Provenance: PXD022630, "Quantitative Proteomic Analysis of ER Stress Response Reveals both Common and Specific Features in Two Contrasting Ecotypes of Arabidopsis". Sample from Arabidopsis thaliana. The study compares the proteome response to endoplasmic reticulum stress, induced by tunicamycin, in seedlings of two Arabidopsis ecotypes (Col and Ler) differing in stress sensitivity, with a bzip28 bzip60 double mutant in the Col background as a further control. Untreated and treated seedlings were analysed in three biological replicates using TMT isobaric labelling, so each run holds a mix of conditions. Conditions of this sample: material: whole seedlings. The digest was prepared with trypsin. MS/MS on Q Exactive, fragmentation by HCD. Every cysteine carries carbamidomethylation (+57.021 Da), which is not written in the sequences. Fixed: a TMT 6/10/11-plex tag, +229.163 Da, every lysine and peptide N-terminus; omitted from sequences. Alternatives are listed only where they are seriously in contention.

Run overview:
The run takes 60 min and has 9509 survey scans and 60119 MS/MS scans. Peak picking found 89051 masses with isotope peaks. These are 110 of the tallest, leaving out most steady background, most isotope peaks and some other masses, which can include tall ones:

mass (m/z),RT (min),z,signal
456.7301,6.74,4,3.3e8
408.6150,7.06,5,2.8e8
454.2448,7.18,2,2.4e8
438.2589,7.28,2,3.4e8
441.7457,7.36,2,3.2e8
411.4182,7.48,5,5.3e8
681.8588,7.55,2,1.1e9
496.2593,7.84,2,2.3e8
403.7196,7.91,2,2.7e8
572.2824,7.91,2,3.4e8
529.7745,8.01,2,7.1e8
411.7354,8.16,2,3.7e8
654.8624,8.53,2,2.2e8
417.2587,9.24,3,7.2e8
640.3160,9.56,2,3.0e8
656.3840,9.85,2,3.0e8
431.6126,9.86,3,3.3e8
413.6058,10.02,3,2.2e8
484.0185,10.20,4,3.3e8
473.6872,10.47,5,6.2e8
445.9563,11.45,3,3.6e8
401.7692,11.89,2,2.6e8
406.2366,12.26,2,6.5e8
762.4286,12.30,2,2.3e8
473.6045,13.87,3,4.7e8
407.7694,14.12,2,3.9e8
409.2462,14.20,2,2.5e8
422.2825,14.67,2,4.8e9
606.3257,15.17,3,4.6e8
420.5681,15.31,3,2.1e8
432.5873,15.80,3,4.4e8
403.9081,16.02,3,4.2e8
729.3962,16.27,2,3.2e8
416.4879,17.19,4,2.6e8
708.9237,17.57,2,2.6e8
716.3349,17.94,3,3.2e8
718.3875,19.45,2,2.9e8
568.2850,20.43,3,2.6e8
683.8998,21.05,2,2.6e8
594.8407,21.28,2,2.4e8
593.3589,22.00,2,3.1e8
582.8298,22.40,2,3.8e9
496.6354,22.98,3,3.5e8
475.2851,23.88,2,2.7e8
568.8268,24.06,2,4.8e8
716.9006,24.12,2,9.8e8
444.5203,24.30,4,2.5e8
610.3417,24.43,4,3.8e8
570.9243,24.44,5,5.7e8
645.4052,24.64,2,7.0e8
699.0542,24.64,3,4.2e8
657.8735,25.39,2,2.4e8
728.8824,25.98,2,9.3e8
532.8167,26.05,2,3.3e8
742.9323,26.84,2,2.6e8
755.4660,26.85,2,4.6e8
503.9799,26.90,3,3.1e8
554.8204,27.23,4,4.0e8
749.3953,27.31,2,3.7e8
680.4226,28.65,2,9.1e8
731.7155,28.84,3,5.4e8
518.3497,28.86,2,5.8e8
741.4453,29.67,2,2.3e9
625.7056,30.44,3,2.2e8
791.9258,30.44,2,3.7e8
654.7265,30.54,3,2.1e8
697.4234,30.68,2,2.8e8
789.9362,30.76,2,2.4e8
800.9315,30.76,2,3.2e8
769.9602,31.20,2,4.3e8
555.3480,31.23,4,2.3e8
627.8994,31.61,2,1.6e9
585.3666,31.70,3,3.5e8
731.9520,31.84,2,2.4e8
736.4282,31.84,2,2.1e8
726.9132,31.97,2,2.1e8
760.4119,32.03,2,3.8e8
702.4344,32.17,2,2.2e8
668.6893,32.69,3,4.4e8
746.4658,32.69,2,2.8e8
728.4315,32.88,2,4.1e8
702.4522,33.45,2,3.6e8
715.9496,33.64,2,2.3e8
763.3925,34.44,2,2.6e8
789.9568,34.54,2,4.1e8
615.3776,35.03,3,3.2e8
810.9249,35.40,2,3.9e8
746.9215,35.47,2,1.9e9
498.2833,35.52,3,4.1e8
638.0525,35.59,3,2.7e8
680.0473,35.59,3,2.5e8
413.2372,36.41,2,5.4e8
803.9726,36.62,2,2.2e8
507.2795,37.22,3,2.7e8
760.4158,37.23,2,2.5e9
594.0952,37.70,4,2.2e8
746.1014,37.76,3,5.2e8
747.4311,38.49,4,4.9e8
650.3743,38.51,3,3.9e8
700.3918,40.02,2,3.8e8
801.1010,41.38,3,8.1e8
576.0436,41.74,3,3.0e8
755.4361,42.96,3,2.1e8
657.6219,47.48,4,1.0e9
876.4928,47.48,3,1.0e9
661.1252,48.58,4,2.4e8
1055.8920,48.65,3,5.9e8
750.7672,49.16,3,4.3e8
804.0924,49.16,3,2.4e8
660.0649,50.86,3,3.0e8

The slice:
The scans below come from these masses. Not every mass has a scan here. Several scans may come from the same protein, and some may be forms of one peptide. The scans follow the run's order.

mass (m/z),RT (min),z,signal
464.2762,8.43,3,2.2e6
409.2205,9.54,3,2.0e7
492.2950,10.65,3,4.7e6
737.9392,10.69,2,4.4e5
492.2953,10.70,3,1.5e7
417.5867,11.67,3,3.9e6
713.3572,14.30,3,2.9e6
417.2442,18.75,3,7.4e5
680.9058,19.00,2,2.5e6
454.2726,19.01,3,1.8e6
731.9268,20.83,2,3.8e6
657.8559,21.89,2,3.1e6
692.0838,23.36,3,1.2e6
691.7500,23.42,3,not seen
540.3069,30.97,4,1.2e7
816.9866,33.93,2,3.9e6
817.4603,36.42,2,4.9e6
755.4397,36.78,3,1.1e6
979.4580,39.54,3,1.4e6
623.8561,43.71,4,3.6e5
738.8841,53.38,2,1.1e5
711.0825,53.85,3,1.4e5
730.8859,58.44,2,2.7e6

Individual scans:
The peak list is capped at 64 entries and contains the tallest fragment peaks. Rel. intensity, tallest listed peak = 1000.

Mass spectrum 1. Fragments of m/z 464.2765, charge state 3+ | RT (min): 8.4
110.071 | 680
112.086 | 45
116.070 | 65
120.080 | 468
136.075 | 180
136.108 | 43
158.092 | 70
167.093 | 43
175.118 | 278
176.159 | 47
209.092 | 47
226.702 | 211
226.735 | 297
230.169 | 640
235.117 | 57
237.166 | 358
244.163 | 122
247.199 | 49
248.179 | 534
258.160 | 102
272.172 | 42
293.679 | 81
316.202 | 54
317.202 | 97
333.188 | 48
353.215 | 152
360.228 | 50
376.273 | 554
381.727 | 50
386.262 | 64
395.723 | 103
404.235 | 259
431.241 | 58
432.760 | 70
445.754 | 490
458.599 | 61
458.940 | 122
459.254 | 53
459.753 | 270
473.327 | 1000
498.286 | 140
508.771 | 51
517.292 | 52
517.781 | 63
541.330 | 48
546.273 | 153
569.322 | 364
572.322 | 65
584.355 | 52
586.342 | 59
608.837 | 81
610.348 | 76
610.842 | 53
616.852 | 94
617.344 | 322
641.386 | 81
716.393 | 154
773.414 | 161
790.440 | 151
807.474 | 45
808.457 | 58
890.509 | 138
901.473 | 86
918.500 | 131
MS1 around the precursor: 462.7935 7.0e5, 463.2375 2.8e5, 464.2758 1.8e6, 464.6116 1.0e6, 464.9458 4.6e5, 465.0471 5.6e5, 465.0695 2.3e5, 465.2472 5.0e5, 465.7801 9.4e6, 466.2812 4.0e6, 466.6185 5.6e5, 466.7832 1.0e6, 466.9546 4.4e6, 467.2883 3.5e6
Likeliest peptide: REAFGQPK (99%)
Annotation:
mz,ion
473.327,y2
230.169,whole tag
376.273,y1
120.080,immonium F
569.322,b3-NH3
237.166,y2++
459.753,b6++
773.414,b5-NH3
716.393,b4-NH3
790.440,b5
498.286,b2-NH3
890.509,a6
918.500,b6
395.723,b5++
258.160,b2++
901.473,b6-NH3
293.679,b3++
641.386,y4-NH3
386.262,b1
458.599,precursor-NH3+++
586.342,b3
584.355,y3-NH3
112.086,immonium R-NH3

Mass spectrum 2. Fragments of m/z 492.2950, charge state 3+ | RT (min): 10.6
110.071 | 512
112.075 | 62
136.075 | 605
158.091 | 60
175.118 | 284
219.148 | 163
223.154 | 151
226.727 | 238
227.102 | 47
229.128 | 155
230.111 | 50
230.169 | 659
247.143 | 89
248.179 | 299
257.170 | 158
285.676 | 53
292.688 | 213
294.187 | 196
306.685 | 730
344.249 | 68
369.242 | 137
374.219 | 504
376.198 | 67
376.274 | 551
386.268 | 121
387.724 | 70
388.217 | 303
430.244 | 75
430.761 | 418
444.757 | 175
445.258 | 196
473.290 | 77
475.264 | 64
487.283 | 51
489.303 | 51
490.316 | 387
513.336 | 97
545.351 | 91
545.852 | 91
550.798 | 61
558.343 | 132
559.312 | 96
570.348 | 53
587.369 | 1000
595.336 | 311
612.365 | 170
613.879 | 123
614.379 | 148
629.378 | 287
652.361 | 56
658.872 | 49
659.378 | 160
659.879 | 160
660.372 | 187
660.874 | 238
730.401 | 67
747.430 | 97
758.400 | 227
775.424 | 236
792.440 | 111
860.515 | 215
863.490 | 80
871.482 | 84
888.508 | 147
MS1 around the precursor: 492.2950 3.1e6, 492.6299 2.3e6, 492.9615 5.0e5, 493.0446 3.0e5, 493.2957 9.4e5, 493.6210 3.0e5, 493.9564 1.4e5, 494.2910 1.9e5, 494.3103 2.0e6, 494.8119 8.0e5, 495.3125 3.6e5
Likeliest peptide: RPEYIPNK (99%)
Annotation:
mz,ion
587.369,y3
306.685,b3++
230.169,whole tag
136.075,immonium Y
376.274,y1
490.316,y2
595.336,b3-NH3
388.217,b4++
775.424,b4
758.400,b4-NH3
860.515,a5
294.187,y3++
445.258,b5++ M+1
444.757,b5++
612.365,b3
888.508,b5
386.268,b1
747.430,a4
871.482,b5-NH3
473.290,y2-NH3
285.676,y3-NH3++
227.102,PE internal

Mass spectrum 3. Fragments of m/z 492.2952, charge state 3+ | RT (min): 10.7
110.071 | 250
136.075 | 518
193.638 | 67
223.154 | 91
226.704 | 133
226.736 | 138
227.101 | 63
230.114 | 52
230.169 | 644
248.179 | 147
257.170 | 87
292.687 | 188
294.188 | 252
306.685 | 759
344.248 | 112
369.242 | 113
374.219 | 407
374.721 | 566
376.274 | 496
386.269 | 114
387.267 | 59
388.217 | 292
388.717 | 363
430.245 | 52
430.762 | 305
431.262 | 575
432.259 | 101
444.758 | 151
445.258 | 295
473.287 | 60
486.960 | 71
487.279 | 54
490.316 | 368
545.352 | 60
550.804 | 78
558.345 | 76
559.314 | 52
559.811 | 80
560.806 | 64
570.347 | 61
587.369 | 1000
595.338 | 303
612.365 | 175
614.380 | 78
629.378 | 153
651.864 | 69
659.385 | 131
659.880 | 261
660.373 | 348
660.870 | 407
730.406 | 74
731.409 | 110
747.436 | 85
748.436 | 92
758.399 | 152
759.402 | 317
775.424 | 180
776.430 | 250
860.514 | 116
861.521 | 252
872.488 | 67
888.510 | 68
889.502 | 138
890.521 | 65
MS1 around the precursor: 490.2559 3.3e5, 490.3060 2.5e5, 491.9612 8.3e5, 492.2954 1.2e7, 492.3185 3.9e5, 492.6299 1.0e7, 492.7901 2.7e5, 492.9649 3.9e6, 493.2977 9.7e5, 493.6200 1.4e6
Same precursor as scan 2 and at about the same time. Recurring here: scan 2's b4, b4++, b5, b5++, y1, y2, y3 and y3++.
Likeliest peptide: RPEYIPNK (99%)
Annotation:
mz,ion
587.369,y3
306.685,b3++
230.169,whole tag
136.075,immonium Y
376.274,y1
490.316,y2
595.338,b3-NH3
388.217,b4++
294.188,y3++
775.424,b4
612.365,b3
758.399,b4-NH3
444.758,b5++
860.514,a5
386.269,b1
432.259,y5++
747.436,a4
888.510,b5
193.638,b1++
570.347,y3-NH3
473.287,y2-NH3
387.267,b1 M+1

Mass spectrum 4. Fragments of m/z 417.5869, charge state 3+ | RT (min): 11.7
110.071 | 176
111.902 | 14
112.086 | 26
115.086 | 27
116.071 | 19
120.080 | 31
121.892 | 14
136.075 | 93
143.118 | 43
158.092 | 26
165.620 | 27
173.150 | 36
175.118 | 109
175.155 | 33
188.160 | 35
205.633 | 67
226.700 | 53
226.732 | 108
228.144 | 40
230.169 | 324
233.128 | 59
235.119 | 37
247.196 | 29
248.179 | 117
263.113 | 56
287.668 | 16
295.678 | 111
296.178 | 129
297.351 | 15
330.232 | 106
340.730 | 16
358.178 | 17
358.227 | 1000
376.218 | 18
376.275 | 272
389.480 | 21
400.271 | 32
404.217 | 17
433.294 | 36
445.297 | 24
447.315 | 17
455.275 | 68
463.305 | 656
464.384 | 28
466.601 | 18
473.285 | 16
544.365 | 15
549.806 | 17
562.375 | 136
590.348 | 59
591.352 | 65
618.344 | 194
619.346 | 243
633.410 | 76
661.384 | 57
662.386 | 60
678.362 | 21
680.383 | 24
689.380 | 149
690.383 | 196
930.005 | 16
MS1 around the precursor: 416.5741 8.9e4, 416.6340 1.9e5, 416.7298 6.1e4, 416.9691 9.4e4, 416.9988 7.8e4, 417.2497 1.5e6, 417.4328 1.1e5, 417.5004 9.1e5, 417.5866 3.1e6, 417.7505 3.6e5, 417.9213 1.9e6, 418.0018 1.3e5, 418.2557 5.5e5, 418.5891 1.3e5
Likeliest peptide: QPYAVSK (99%)
Annotation:
mz,ion
358.227,b1
463.305,y2
230.169,whole tag
376.275,y1
618.344,b3
689.380,b4
562.375,y3
330.232,a1
136.075,immonium Y
633.410,y4
455.275,b2
590.348,a3
661.384,a4
445.297,y2-H2O
544.365,y3-H2O

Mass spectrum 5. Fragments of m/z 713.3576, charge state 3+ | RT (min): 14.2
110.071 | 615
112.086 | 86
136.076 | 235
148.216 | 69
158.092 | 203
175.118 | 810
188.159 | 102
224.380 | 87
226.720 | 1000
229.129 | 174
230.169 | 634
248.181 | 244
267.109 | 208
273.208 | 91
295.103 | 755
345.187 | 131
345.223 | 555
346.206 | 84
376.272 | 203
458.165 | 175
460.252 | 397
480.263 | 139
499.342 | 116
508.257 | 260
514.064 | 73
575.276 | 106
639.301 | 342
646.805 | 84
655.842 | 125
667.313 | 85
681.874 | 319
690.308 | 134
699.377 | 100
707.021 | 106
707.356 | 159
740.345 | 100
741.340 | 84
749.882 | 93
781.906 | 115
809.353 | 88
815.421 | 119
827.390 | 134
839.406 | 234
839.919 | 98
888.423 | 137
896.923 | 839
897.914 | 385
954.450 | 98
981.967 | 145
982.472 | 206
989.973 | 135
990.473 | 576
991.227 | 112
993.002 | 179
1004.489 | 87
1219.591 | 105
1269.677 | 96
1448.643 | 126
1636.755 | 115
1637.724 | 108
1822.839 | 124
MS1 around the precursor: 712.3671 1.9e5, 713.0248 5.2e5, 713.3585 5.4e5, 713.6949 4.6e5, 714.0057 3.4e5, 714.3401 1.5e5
Likeliest peptide: DYMTSSQYKDDVAR isolated at M+1 (99%)
Annotation:
mz,ion
896.923,b11++
175.118,y1
230.169,whole tag
345.223,y3
460.252,y4
639.301,b3
508.257,b2
136.076,immonium Y
839.406,b10++
982.472,b13++ M+1
158.092,y1-NH3
229.129,y2-NH3
707.356,precursor-NH3+++
981.967,b13++
480.263,a2
888.423,b11-NH3++
827.390,b5
345.187,b1
655.842,y9++
815.421,y12++
781.906,b9++
575.276,y5
707.021,precursor-H2O+++
699.377,y10++
740.345,b4
839.919,b10++ M+1
749.882,y11++
809.353,b5-H2O
112.086,immonium R-NH3
741.340,b4 M+1

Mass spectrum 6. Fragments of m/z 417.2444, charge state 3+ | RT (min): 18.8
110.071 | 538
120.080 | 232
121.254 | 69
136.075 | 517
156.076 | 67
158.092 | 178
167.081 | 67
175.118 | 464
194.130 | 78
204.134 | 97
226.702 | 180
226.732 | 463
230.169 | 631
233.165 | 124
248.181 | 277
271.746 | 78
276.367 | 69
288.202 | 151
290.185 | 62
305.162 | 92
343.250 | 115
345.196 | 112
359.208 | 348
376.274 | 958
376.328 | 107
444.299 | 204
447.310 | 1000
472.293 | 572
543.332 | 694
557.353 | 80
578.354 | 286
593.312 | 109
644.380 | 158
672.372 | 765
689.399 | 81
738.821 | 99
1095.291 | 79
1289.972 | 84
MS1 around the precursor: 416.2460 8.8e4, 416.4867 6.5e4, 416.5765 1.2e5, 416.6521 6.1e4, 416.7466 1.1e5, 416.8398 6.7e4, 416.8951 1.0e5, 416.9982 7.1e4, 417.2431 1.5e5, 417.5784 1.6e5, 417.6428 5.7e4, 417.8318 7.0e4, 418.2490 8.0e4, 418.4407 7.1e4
Likeliest peptide: ELAEMAK (99%)
Annotation:
mz,ion
447.310,y2
376.274,y1
672.372,b4
543.332,b3
230.169,whole tag
472.293,b2
359.208,b1
578.354,y3
444.299,a2
644.380,a4
345.196,y4-H2O++

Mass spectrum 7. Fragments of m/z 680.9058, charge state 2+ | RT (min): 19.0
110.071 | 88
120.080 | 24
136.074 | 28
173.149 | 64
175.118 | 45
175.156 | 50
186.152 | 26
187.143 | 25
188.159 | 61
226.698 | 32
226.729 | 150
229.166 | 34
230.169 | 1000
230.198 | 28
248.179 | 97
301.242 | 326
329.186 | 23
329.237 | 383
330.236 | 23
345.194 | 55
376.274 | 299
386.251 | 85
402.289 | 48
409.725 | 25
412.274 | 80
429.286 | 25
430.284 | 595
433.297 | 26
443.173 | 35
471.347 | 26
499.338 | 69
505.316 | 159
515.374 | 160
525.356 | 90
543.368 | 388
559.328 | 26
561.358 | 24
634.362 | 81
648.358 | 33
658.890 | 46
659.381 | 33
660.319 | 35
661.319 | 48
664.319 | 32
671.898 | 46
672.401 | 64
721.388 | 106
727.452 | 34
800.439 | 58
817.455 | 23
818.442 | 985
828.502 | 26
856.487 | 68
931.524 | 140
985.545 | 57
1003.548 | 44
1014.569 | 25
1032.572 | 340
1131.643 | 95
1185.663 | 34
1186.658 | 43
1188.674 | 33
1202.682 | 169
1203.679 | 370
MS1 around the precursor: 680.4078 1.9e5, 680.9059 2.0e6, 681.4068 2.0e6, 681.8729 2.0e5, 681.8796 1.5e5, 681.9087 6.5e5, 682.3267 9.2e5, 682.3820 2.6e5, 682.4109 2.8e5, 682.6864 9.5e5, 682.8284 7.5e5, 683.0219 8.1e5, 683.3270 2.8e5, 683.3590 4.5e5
Likeliest peptide: VTLPSEEK (99%)
Annotation:
mz,ion
230.169,whole tag
818.442,y5
430.284,b2
543.368,b3
329.237,b1
1032.572,y7
301.242,a1
376.274,y1
515.374,a3
505.316,y2
931.524,y6
721.388,y4
525.356,b3-H2O
634.362,y3
412.274,b2-H2O
856.487,b6
672.401,precursor-H2O++ M+1
402.289,a2
671.898,precursor-H2O++
443.173,PSEE internal
727.452,b5
828.502,a6
409.725,y5++
1014.569,y7-H2O
330.236,b1 M+1

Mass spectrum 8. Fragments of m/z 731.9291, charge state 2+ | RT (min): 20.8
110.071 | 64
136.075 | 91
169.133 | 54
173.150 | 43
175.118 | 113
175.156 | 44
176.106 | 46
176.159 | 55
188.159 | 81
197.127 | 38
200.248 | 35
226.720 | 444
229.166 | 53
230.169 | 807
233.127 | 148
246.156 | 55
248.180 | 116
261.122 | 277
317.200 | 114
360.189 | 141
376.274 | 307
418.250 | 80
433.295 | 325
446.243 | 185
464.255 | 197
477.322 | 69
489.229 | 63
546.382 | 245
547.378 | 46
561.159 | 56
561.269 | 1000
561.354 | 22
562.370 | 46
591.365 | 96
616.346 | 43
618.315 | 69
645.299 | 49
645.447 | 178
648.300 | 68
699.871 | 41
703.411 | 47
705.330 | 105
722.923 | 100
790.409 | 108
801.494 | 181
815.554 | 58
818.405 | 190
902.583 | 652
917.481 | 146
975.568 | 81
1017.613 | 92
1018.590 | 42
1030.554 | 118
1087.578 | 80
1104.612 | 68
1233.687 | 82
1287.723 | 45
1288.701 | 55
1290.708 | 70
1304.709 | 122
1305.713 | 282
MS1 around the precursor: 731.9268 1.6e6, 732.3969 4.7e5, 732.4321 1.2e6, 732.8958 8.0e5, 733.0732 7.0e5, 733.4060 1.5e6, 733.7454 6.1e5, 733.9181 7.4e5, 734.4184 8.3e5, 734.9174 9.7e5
Likeliest peptide: SEN[Deamidated]SGIVLGK (99%)
Annotation:
mz,ion
561.269,b3
230.169,whole tag
902.583,y7
433.295,y2
376.274,y1
546.382,y3
818.405,b6
446.243,b2
645.447,y4
917.481,b7
1030.554,b8
317.200,b1
790.409,a6
722.923,precursor-H2O++
1017.613,y8
418.250,a2
1087.578,b9
648.300,b4
815.554,y6
547.378,y3 M+1

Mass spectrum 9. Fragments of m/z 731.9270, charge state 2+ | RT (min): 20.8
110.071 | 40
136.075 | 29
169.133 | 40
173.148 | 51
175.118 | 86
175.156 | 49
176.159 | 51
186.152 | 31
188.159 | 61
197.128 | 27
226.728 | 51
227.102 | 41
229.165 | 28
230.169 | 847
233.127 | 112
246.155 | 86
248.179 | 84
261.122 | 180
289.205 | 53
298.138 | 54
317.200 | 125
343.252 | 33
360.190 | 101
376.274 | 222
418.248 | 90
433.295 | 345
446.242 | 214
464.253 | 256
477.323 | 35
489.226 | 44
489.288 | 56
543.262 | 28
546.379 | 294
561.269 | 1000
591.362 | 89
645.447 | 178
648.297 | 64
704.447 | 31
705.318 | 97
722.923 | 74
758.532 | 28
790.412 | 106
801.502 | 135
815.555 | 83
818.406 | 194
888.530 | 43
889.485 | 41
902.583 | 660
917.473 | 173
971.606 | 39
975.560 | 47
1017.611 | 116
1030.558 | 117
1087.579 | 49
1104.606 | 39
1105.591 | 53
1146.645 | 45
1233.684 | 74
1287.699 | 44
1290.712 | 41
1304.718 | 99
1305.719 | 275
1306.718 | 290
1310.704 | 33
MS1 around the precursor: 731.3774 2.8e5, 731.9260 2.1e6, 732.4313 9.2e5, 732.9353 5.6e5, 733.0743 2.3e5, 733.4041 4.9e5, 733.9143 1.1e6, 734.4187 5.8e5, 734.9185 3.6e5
The same precursor as scan 8 and at about the same time. Recurring here: that scan's b9, y1, y2, y3, y4, y6, y7 and y8.
Likeliest peptide: SEN[Deamidated]SGIVLGK (99%)
Annotation:
mz,ion
561.269,b3
230.169,whole tag
902.583,y7
433.295,y2
546.379,y3
376.274,y1
446.242,b2
818.406,b6
645.447,y4
917.473,b7
317.200,b1
1030.558,b8
1017.611,y8
790.412,a6
705.318,b5
418.248,a2
815.555,y6
722.923,precursor-H2O++
648.297,b4
289.205,a1
1087.579,b9
1146.645,y9
889.485,a7
758.532,y5
543.262,b3-H2O

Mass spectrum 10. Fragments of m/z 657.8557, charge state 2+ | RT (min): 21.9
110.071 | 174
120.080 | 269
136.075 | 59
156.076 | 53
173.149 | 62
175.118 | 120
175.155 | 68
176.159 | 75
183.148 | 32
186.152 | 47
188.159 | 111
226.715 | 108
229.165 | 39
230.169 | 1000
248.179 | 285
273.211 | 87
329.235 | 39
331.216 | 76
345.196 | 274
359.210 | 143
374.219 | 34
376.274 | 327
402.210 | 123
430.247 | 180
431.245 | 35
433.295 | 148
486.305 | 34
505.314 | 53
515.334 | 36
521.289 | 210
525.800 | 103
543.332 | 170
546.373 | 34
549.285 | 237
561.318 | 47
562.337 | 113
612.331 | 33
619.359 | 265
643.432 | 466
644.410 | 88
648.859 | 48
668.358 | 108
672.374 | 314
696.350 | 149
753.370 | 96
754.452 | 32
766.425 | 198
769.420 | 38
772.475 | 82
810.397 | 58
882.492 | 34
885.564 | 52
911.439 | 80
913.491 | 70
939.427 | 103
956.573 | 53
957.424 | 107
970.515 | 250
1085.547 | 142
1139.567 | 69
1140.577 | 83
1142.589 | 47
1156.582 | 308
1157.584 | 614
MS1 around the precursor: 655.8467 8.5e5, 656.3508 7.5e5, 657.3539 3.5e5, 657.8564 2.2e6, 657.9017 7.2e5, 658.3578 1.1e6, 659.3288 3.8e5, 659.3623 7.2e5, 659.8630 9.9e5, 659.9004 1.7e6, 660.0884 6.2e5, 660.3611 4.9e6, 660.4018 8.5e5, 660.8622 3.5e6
Likeliest peptide: N[Deamidated]GFFGGEK (99%)
Annotation:
mz,ion
230.169,whole tag
376.274,y1
345.196,b1
120.080,immonium F
619.359,y4
970.515,y7
549.285,b3
521.289,a3
766.425,y5
696.350,b4
562.337,y3
668.358,a4
939.427,b7
753.370,b5
911.439,a7
913.491,y6
810.397,b6
505.314,y2
374.219,a2

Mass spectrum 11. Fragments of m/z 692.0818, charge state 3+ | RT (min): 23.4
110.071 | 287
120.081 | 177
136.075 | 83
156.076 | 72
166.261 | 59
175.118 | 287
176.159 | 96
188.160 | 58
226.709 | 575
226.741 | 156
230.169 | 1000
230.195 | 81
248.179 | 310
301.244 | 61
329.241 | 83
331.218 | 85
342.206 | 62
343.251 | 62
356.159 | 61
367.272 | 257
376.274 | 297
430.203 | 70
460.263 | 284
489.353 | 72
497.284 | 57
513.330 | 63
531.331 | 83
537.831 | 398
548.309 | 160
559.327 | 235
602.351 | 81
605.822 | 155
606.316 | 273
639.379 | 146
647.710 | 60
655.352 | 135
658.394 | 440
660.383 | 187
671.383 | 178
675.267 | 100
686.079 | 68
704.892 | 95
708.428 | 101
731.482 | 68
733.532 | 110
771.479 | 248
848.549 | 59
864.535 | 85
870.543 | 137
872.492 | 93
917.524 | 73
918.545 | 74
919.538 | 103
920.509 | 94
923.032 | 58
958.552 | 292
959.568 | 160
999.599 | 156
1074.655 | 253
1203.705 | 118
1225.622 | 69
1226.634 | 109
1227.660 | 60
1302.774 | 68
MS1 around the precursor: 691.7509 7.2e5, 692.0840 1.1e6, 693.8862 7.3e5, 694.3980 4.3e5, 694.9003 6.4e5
Likeliest peptide: TEVVLVEPEDKK isolated at M+1 (99%)
Annotation:
mz,ion
230.169,whole tag
658.394,b4
537.831,y5++
376.274,y1
460.263,b2
367.272,y2++
1074.655,y5
771.479,b5
559.327,b3
999.599,b7
870.543,b6
1203.705,y6
733.532,y2
708.428,y8++
331.218,b1
531.331,a3
602.351,y6++
686.079,precursor-NH3+++
1302.774,y7
342.206,LVE internal
848.549,y3

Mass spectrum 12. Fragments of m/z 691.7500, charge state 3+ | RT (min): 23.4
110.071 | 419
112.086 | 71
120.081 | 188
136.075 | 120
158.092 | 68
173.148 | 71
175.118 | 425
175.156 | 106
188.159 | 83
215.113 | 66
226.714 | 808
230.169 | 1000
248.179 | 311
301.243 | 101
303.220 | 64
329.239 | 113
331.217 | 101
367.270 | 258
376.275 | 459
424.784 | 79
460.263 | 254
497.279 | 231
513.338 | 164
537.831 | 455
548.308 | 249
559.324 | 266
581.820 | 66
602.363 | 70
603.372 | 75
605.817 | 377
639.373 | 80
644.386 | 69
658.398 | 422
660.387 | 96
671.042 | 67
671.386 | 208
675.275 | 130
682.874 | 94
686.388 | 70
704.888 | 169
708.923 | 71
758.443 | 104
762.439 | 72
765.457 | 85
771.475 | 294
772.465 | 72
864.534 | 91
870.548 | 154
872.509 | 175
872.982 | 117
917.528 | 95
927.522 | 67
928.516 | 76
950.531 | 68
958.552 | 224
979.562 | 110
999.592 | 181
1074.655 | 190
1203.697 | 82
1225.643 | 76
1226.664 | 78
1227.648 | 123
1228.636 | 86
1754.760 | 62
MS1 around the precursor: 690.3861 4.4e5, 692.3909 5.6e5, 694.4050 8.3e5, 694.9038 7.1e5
Likeliest peptide: TEVVLVEPEDKK (99%)
Annotation:
mz,ion
230.169,whole tag
376.275,y1
537.831,y5++
658.398,b4
771.475,b5
559.324,b3
367.270,y2++
460.263,b2
1074.655,y5
999.592,b7
870.548,b6
331.217,b1
1203.697,y6
424.784,y3++
303.220,a1

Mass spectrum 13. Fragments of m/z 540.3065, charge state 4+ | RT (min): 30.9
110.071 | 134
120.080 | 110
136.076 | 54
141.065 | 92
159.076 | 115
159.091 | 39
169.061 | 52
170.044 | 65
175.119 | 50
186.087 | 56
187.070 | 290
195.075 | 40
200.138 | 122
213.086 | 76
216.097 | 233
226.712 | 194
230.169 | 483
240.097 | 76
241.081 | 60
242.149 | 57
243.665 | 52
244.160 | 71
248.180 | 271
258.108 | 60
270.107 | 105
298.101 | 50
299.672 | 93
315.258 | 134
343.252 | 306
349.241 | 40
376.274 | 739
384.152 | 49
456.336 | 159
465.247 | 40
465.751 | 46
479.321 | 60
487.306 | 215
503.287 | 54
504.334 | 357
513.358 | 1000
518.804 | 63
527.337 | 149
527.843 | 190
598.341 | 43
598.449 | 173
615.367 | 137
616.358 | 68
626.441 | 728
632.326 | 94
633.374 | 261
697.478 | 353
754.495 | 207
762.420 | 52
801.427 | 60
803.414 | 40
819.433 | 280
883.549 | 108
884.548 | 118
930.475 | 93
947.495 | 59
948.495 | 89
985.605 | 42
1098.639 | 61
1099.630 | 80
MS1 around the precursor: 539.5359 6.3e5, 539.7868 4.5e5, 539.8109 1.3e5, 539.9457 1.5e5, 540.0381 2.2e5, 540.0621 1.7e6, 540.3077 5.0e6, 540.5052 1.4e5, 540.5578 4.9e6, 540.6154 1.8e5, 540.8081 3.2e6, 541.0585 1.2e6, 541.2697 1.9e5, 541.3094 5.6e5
Likeliest peptide: LIGLAGETNIQGEEQK (99%)
Annotation:
mz,ion
513.358,b3
376.274,y1
626.441,b4
230.169,whole tag
504.334,y2
697.478,b5
343.252,b1
187.070,GE internal
819.433,y5
633.374,y3
216.097,TN internal
487.306,y2-NH3
754.495,b6
598.449,a4
456.336,b2
615.367,y3-H2O
315.258,a1
884.548,b7 M+1
159.076,GE-CO internal
883.549,b7
930.475,y6-NH3
1099.630,b9 M+1
240.097,EQ-H2O internal
244.160,y2-NH3++
1098.639,b9
801.427,y5-H2O
258.108,EQ internal
947.495,y6
242.149,IQ internal
186.087,QG internal
169.061,GE-H2O internal
762.420,y4
465.751,y6-H2O++ M+1
465.247,y6-H2O++

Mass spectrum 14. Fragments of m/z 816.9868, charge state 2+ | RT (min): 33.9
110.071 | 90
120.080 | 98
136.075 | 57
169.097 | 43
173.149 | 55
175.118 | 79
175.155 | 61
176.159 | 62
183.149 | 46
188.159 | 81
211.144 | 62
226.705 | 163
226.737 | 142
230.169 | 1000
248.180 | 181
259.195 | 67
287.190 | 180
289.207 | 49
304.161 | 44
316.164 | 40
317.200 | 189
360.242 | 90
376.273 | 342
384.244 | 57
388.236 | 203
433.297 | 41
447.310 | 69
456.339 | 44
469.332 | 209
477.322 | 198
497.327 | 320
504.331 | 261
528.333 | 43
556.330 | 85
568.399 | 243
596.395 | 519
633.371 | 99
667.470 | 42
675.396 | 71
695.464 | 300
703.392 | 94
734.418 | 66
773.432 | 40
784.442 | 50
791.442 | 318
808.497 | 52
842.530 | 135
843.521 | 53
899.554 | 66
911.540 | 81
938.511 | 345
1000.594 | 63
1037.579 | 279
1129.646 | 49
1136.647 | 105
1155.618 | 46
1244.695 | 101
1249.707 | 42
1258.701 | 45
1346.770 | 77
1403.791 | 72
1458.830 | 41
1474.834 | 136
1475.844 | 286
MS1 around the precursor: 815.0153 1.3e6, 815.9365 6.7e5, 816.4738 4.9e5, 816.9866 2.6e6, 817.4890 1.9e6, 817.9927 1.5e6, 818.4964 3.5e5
Likeliest peptide: GPLVVFGTEGAK (99%)
Annotation:
mz,ion
230.169,whole tag
596.395,b4
938.511,y7
376.273,y1
497.327,b3
791.442,y6
695.464,b5
1037.579,y8
504.331,y3
568.399,a4
469.332,a3
287.190,b1
842.530,b6
1136.647,y9
633.371,y4
120.080,immonium F
1346.770,y11
447.310,y2
259.195,a1
899.554,b7
734.418,y5
1000.594,b8
211.144,PL internal
384.244,b2
843.521,b6 M+1
1129.646,b9
183.149,PL-CO internal
304.161,VFG internal
667.470,a5
773.432,y6-H2O

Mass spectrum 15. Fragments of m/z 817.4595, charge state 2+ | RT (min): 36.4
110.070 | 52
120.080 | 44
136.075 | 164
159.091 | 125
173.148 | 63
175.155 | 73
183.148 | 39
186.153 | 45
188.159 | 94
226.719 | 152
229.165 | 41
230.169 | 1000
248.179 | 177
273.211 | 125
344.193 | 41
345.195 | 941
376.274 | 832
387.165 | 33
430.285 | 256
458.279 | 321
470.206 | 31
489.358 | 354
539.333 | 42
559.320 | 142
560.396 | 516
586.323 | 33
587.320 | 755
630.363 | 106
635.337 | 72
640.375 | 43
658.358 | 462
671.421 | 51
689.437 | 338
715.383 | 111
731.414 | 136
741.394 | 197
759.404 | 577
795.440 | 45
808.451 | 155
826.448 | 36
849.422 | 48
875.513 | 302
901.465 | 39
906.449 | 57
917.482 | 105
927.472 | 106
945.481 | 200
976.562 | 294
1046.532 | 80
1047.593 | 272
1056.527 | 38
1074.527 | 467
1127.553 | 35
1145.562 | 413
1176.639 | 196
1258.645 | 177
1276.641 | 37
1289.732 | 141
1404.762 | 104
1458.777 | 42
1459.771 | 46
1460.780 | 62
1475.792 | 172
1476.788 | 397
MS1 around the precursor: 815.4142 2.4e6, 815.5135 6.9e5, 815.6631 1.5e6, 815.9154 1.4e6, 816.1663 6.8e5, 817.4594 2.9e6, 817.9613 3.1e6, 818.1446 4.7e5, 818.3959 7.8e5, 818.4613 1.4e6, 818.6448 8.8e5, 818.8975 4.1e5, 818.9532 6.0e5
Likeliest peptide: DIEATWEALK (99%)
Annotation:
mz,ion
230.169,whole tag
345.195,b1
376.274,y1
587.320,b3
759.404,b5
560.396,y3
1074.527,b7
658.358,b4
1145.562,b8
489.358,y2
689.437,y4
458.279,b2
875.513,y5
976.562,y6
1047.593,y7
430.285,a2
945.481,b6
741.394,b5-H2O
1176.639,y8
1258.645,b9
808.451,precursor-H2O++
559.320,a3
1289.732,y9
731.414,a5
159.091,immonium W
630.363,a4
927.472,b6-H2O
917.482,a6
1046.532,a7
671.421,y4-H2O
1127.553,b8-H2O
387.165,WEA internal

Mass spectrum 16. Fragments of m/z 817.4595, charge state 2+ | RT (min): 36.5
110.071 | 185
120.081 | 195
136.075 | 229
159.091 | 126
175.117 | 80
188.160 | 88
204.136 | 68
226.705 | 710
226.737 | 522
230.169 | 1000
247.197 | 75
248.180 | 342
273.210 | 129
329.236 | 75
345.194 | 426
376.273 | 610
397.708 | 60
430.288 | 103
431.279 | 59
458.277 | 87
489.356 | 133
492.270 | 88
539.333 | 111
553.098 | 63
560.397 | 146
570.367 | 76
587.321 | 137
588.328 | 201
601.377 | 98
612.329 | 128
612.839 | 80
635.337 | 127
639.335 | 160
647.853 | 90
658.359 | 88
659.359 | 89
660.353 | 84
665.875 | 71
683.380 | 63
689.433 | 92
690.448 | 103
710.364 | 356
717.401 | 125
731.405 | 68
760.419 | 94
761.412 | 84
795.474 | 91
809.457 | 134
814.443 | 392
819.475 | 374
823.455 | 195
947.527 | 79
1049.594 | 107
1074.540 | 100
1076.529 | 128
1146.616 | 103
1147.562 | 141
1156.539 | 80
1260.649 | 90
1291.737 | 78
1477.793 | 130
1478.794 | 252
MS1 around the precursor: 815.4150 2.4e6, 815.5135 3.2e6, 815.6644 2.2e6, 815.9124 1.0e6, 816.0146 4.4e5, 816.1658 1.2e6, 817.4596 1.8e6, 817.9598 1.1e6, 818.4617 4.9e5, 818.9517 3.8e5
The same precursor as scan 15 and at about the same time. Shared peaks include scan 15's b1, b2, b3, b4, y1, y2, y3 and y4.
Likeliest peptide: DIEATWEALK (99%)
Annotation:
mz,ion
230.169,whole tag
376.273,y1
345.194,b1
560.397,y3
587.321,b3
489.356,y2
159.091,immonium W
430.288,a2
689.433,y4
658.359,b4
458.277,b2

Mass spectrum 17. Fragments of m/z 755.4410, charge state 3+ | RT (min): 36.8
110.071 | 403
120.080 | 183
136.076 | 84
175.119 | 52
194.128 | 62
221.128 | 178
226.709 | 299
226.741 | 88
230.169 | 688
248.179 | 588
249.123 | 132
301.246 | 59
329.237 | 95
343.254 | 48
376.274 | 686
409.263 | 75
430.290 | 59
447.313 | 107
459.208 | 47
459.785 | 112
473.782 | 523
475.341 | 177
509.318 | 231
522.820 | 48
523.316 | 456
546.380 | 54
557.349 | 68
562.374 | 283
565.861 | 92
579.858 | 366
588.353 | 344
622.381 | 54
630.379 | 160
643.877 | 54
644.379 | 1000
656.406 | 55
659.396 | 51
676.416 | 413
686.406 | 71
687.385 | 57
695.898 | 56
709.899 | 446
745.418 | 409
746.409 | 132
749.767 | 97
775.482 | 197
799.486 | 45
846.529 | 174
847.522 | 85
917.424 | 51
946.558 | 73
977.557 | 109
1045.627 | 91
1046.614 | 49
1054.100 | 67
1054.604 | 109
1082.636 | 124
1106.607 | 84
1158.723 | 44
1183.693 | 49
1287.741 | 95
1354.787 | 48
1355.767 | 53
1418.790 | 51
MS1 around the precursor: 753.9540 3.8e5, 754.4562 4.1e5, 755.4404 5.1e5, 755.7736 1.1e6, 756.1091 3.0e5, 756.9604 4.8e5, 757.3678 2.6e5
Likeliest peptide: TKEEVIEMAVNSVK (99%)
Annotation:
mz,ion
644.379,b7++
230.169,whole tag
376.274,y1
473.782,b4++
523.316,b5++
709.899,b8++
676.416,y4
745.418,b9++
579.858,b6++
562.374,y3
775.482,y5
475.341,y2
846.529,y6
977.557,y7
749.767,precursor-NH3+++
1287.741,b7
1045.627,b5
847.522,y6 M+1
1106.607,y8
409.263,b3++
946.558,b4
659.396,y4-NH3
1418.790,b8
1046.614,b5 M+1

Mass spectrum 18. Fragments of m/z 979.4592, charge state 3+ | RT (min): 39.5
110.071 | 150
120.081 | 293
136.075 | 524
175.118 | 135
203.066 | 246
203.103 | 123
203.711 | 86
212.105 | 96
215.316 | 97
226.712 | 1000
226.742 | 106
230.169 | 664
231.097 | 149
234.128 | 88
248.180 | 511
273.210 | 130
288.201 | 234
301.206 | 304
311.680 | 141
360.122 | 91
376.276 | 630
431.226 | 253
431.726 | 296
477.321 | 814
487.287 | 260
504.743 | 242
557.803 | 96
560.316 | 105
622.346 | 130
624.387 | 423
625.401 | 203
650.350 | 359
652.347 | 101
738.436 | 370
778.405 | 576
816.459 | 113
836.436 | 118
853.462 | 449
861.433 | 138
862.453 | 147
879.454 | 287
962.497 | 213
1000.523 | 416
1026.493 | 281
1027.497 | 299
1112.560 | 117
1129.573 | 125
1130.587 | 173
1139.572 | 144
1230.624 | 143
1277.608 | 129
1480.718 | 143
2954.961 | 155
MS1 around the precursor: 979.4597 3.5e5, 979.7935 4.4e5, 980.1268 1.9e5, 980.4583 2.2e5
Likeliest peptide: AWYQTM[Oxidation]ISDSDYTEFDNFTK (99%)
Annotation:
mz,ion
477.321,y2
230.169,whole tag
376.276,y1
778.405,b4
136.075,immonium Y
853.462,y5
624.387,y3
1000.523,y6
738.436,y4
650.350,b3
301.206,b1
1027.497,b6 M+1
120.081,immonium F
879.454,b5
1026.493,b6
487.287,b2
203.066,SD internal
962.497,b6-CH4SO
625.401,y3 M+1
1130.587,y7 M+1
231.097,TE internal
1139.572,b7
1230.624,y8
861.433,b5-H2O
273.210,a1
622.346,a3
1129.573,y7
203.103,TE-CO internal
836.436,y5-NH3
1112.560,y7-NH3

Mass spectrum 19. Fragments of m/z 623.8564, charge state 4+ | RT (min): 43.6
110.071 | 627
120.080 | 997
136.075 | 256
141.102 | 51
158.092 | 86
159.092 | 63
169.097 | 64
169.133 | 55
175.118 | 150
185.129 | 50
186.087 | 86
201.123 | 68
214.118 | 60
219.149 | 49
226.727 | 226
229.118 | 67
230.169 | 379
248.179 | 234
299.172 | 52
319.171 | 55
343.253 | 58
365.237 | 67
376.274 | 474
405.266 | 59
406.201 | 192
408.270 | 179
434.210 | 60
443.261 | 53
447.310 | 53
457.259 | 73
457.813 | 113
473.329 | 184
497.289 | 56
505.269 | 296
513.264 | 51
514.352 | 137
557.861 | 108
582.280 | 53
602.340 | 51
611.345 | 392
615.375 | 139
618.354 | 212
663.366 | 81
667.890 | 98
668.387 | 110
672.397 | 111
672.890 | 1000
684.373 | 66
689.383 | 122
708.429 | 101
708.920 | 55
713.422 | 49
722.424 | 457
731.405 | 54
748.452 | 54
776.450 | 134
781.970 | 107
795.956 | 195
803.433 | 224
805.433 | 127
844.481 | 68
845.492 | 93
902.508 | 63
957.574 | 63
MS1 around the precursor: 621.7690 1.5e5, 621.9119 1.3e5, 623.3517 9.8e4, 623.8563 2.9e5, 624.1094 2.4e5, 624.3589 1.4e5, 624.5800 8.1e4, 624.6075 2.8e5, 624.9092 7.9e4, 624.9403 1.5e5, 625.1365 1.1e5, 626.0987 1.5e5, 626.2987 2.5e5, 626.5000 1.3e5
Likeliest peptide: KLDVLSN[Deamidated]DVFVNALVSSGR (98%)
Annotation:
mz,ion
672.890,b8++
120.080,immonium F
722.424,b9++
230.169,whole tag
505.269,y5
803.433,y8
618.354,y6
795.956,b10++
406.201,y4
408.270,b3++
175.118,y1
615.375,b7++
514.352,b5++
689.383,y7
557.861,b6++
845.492,b11++
158.092,y1-NH3
186.087,NA internal
201.123,LS internal
229.118,LD internal
902.508,y9
214.118,VN internal
319.171,y3
299.172,NAL internal
185.129,AL internal
713.422,b9-H2O++

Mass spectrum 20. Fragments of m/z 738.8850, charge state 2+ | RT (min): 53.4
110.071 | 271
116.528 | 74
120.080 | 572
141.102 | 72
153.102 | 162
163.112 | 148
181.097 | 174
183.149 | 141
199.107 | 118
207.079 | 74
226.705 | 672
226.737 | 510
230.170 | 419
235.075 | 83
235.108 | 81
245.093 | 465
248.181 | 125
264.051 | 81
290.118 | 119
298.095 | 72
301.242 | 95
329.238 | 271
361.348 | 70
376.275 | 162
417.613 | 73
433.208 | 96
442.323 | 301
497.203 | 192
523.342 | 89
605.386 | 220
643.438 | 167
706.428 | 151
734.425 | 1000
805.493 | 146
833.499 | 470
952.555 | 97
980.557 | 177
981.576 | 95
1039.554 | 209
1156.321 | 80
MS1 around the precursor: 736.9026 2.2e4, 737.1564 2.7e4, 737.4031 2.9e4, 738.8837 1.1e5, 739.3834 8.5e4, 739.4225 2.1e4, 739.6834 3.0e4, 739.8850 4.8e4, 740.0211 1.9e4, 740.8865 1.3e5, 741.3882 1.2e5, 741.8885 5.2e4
Likeliest peptide: VLYEVFPM[Oxidation]SF (99%)
Annotation:
mz,ion
734.425,b4
120.080,immonium F
833.499,b5
230.170,whole tag
442.323,b2
329.238,b1
605.386,b3
497.203,y4
980.557,b6
706.428,a4
805.493,a5
952.555,a6
433.208,y4-CH4SO
981.576,b6 M+1
301.242,a1
235.108,y2-H2O

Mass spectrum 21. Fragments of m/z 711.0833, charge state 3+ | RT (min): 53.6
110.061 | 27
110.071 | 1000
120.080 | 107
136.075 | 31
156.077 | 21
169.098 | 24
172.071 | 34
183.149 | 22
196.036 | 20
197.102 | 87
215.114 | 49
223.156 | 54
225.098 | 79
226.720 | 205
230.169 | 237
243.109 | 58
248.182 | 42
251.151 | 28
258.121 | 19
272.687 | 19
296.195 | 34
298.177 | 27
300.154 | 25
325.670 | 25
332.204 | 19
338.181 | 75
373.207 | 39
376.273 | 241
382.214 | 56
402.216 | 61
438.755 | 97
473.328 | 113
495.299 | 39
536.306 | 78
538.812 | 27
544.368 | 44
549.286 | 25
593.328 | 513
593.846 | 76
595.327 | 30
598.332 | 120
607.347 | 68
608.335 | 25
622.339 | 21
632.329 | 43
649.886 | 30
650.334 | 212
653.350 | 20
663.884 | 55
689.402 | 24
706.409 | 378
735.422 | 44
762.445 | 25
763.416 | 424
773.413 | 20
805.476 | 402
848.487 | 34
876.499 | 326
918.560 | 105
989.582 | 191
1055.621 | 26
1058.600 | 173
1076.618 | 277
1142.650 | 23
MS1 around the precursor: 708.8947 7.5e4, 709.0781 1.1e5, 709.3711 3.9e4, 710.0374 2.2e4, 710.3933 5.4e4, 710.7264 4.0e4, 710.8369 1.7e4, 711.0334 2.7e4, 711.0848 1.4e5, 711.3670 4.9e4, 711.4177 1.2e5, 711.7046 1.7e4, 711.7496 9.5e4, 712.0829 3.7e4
Likeliest peptide: GDFTILLSHIVLGCK (99%)
Annotation:
mz,ion
110.071,immonium H
593.328,y3
763.416,b5
805.476,y5
706.409,y4
876.499,b6
1076.618,b8
376.273,y1
230.169,whole tag
650.334,b4
989.582,b7
1058.600,b8-H2O
598.332,b9-H2O++
120.080,immonium F
918.560,y6
197.102,SH-CO internal
225.098,SH internal
536.306,y2
338.181,LSH internal
607.347,b9++
402.216,b2
663.884,b10++
223.156,HI-CO internal
735.422,a5
632.329,b4-H2O
251.151,HI internal
1055.621,y7
549.286,b3
1142.650,y8
622.339,a4

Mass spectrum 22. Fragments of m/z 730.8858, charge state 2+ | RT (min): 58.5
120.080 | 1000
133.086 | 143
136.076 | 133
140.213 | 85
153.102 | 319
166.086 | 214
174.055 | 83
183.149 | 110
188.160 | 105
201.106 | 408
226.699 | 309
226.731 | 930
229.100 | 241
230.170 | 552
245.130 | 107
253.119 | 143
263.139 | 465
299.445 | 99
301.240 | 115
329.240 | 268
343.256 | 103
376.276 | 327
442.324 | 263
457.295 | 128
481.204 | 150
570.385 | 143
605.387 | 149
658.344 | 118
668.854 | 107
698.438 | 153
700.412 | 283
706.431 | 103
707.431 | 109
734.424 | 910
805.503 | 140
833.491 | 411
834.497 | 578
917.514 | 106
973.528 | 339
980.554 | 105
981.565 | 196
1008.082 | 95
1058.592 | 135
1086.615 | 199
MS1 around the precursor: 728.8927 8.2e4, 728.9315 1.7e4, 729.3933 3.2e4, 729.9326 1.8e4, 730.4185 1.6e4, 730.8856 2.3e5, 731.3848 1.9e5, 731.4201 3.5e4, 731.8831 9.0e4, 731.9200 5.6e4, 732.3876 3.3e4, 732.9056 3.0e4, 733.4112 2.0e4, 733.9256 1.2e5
Against scan 20, this peptide measures about 16.00 Da lighter. Shared peaks include scan 20's b1, b2, b3, b4, b5 and b6. Moved by the same mass: scan 20's y4 to 481.204.
Likeliest peptide: VLYEVFPMSF (99%)
Annotation:
mz,ion
120.080,immonium F
734.424,b4
230.170,whole tag
833.491,b5
329.240,b1
442.324,b2
166.086,y1
481.204,y4
605.387,b3
253.119,y2
805.503,a5
136.076,immonium Y
301.240,a1
980.554,b6
706.431,a4

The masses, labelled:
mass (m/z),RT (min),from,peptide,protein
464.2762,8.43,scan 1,REAFGQPK,FMOGS-OX5
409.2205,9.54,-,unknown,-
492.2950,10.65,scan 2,RPEYIPNK,MAM3
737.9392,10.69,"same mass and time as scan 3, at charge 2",RPEYIPNK,MAM3
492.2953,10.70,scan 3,RPEYIPNK,MAM3
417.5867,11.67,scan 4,QPYAVSK,RPL4D (or a close relative)
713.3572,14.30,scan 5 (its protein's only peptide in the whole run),DYMTSSQYKDDVAR isolated at M+1,hypothetical protein (A0A178WEF3) (rests on one peptide)
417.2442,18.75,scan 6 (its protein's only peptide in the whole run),ELAEMAK,UGT73B1 (rests on one peptide)
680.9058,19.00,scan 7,VTLPSEEK,FMOGS-OX5
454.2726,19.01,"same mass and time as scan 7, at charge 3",VTLPSEEK,FMOGS-OX5
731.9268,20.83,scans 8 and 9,SEN[Deamidated]SGIVLGK,MAM3
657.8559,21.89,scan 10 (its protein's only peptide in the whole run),N[Deamidated]GFFGGEK,hypothetical protein (A0A178WEF3) (rests on one peptide)
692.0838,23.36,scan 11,TEVVLVEPEDKK isolated at M+1,FMOGS-OX5
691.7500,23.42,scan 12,TEVVLVEPEDKK,FMOGS-OX5
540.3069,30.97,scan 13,LIGLAGETNIQGEEQK,CYFBP
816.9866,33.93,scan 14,GPLVVFGTEGAK,RPL4D
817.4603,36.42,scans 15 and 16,DIEATWEALK,MAM3 (or a close relative)
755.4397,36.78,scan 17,TKEEVIEMAVNSVK,MAM3
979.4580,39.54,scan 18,AWYQTM[Oxidation]ISDSDYTEFDNFTK,RPL4D
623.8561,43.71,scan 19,KLDVLSN[Deamidated]DVFVNALVSSGR,CYFBP
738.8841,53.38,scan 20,VLYEVFPM[Oxidation]SF,CYFBP
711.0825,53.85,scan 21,GDFTILLSHIVLGCK,CYFBP
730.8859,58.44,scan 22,VLYEVFPMSF,CYFBP

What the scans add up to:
- Scans 1, 7, 11 and 12: 3 peptides of Flavin-containing monooxygenase FMO GS-OX5 (FMOGS-OX5, A8MRX0). These scans cover residues 135-146, 352-359 and 371-378 of its 459 residues.
- Scans 2, 3, 8, 9, 15, 16 and 17: 4 peptides of Methylthioalkylmalate synthase 3, chloroplastic (MAM3, Q9FN52). These scans cover residues 71-78, 169-178, 203-216 and 416-425 of its 503 residues. 1 of the peptides could also come from a close relative.
- Scans 4, 14 and 18: 3 peptides of Large ribosomal subunit protein uL4y (RPL4D, P49691). These scans cover residues 56-62, 212-223 and 382-401 of its 407 residues. 1 of the peptides could also come from a close relative.
- Scans 5 and 10: 2 peptides of hypothetical protein (AXX17_At1g03340, A0A178WEF3). These scans cover residues 83-96 and 139-146 of its 271 residues.
- Scans 13, 19, 20, 21 and 22: 4 peptides of Fructose-1,6-bisphosphatase, cytosolic (CYFBP, Q9MA79). These scans cover residues 31-45, 59-93 and 280-289 of its 341 residues.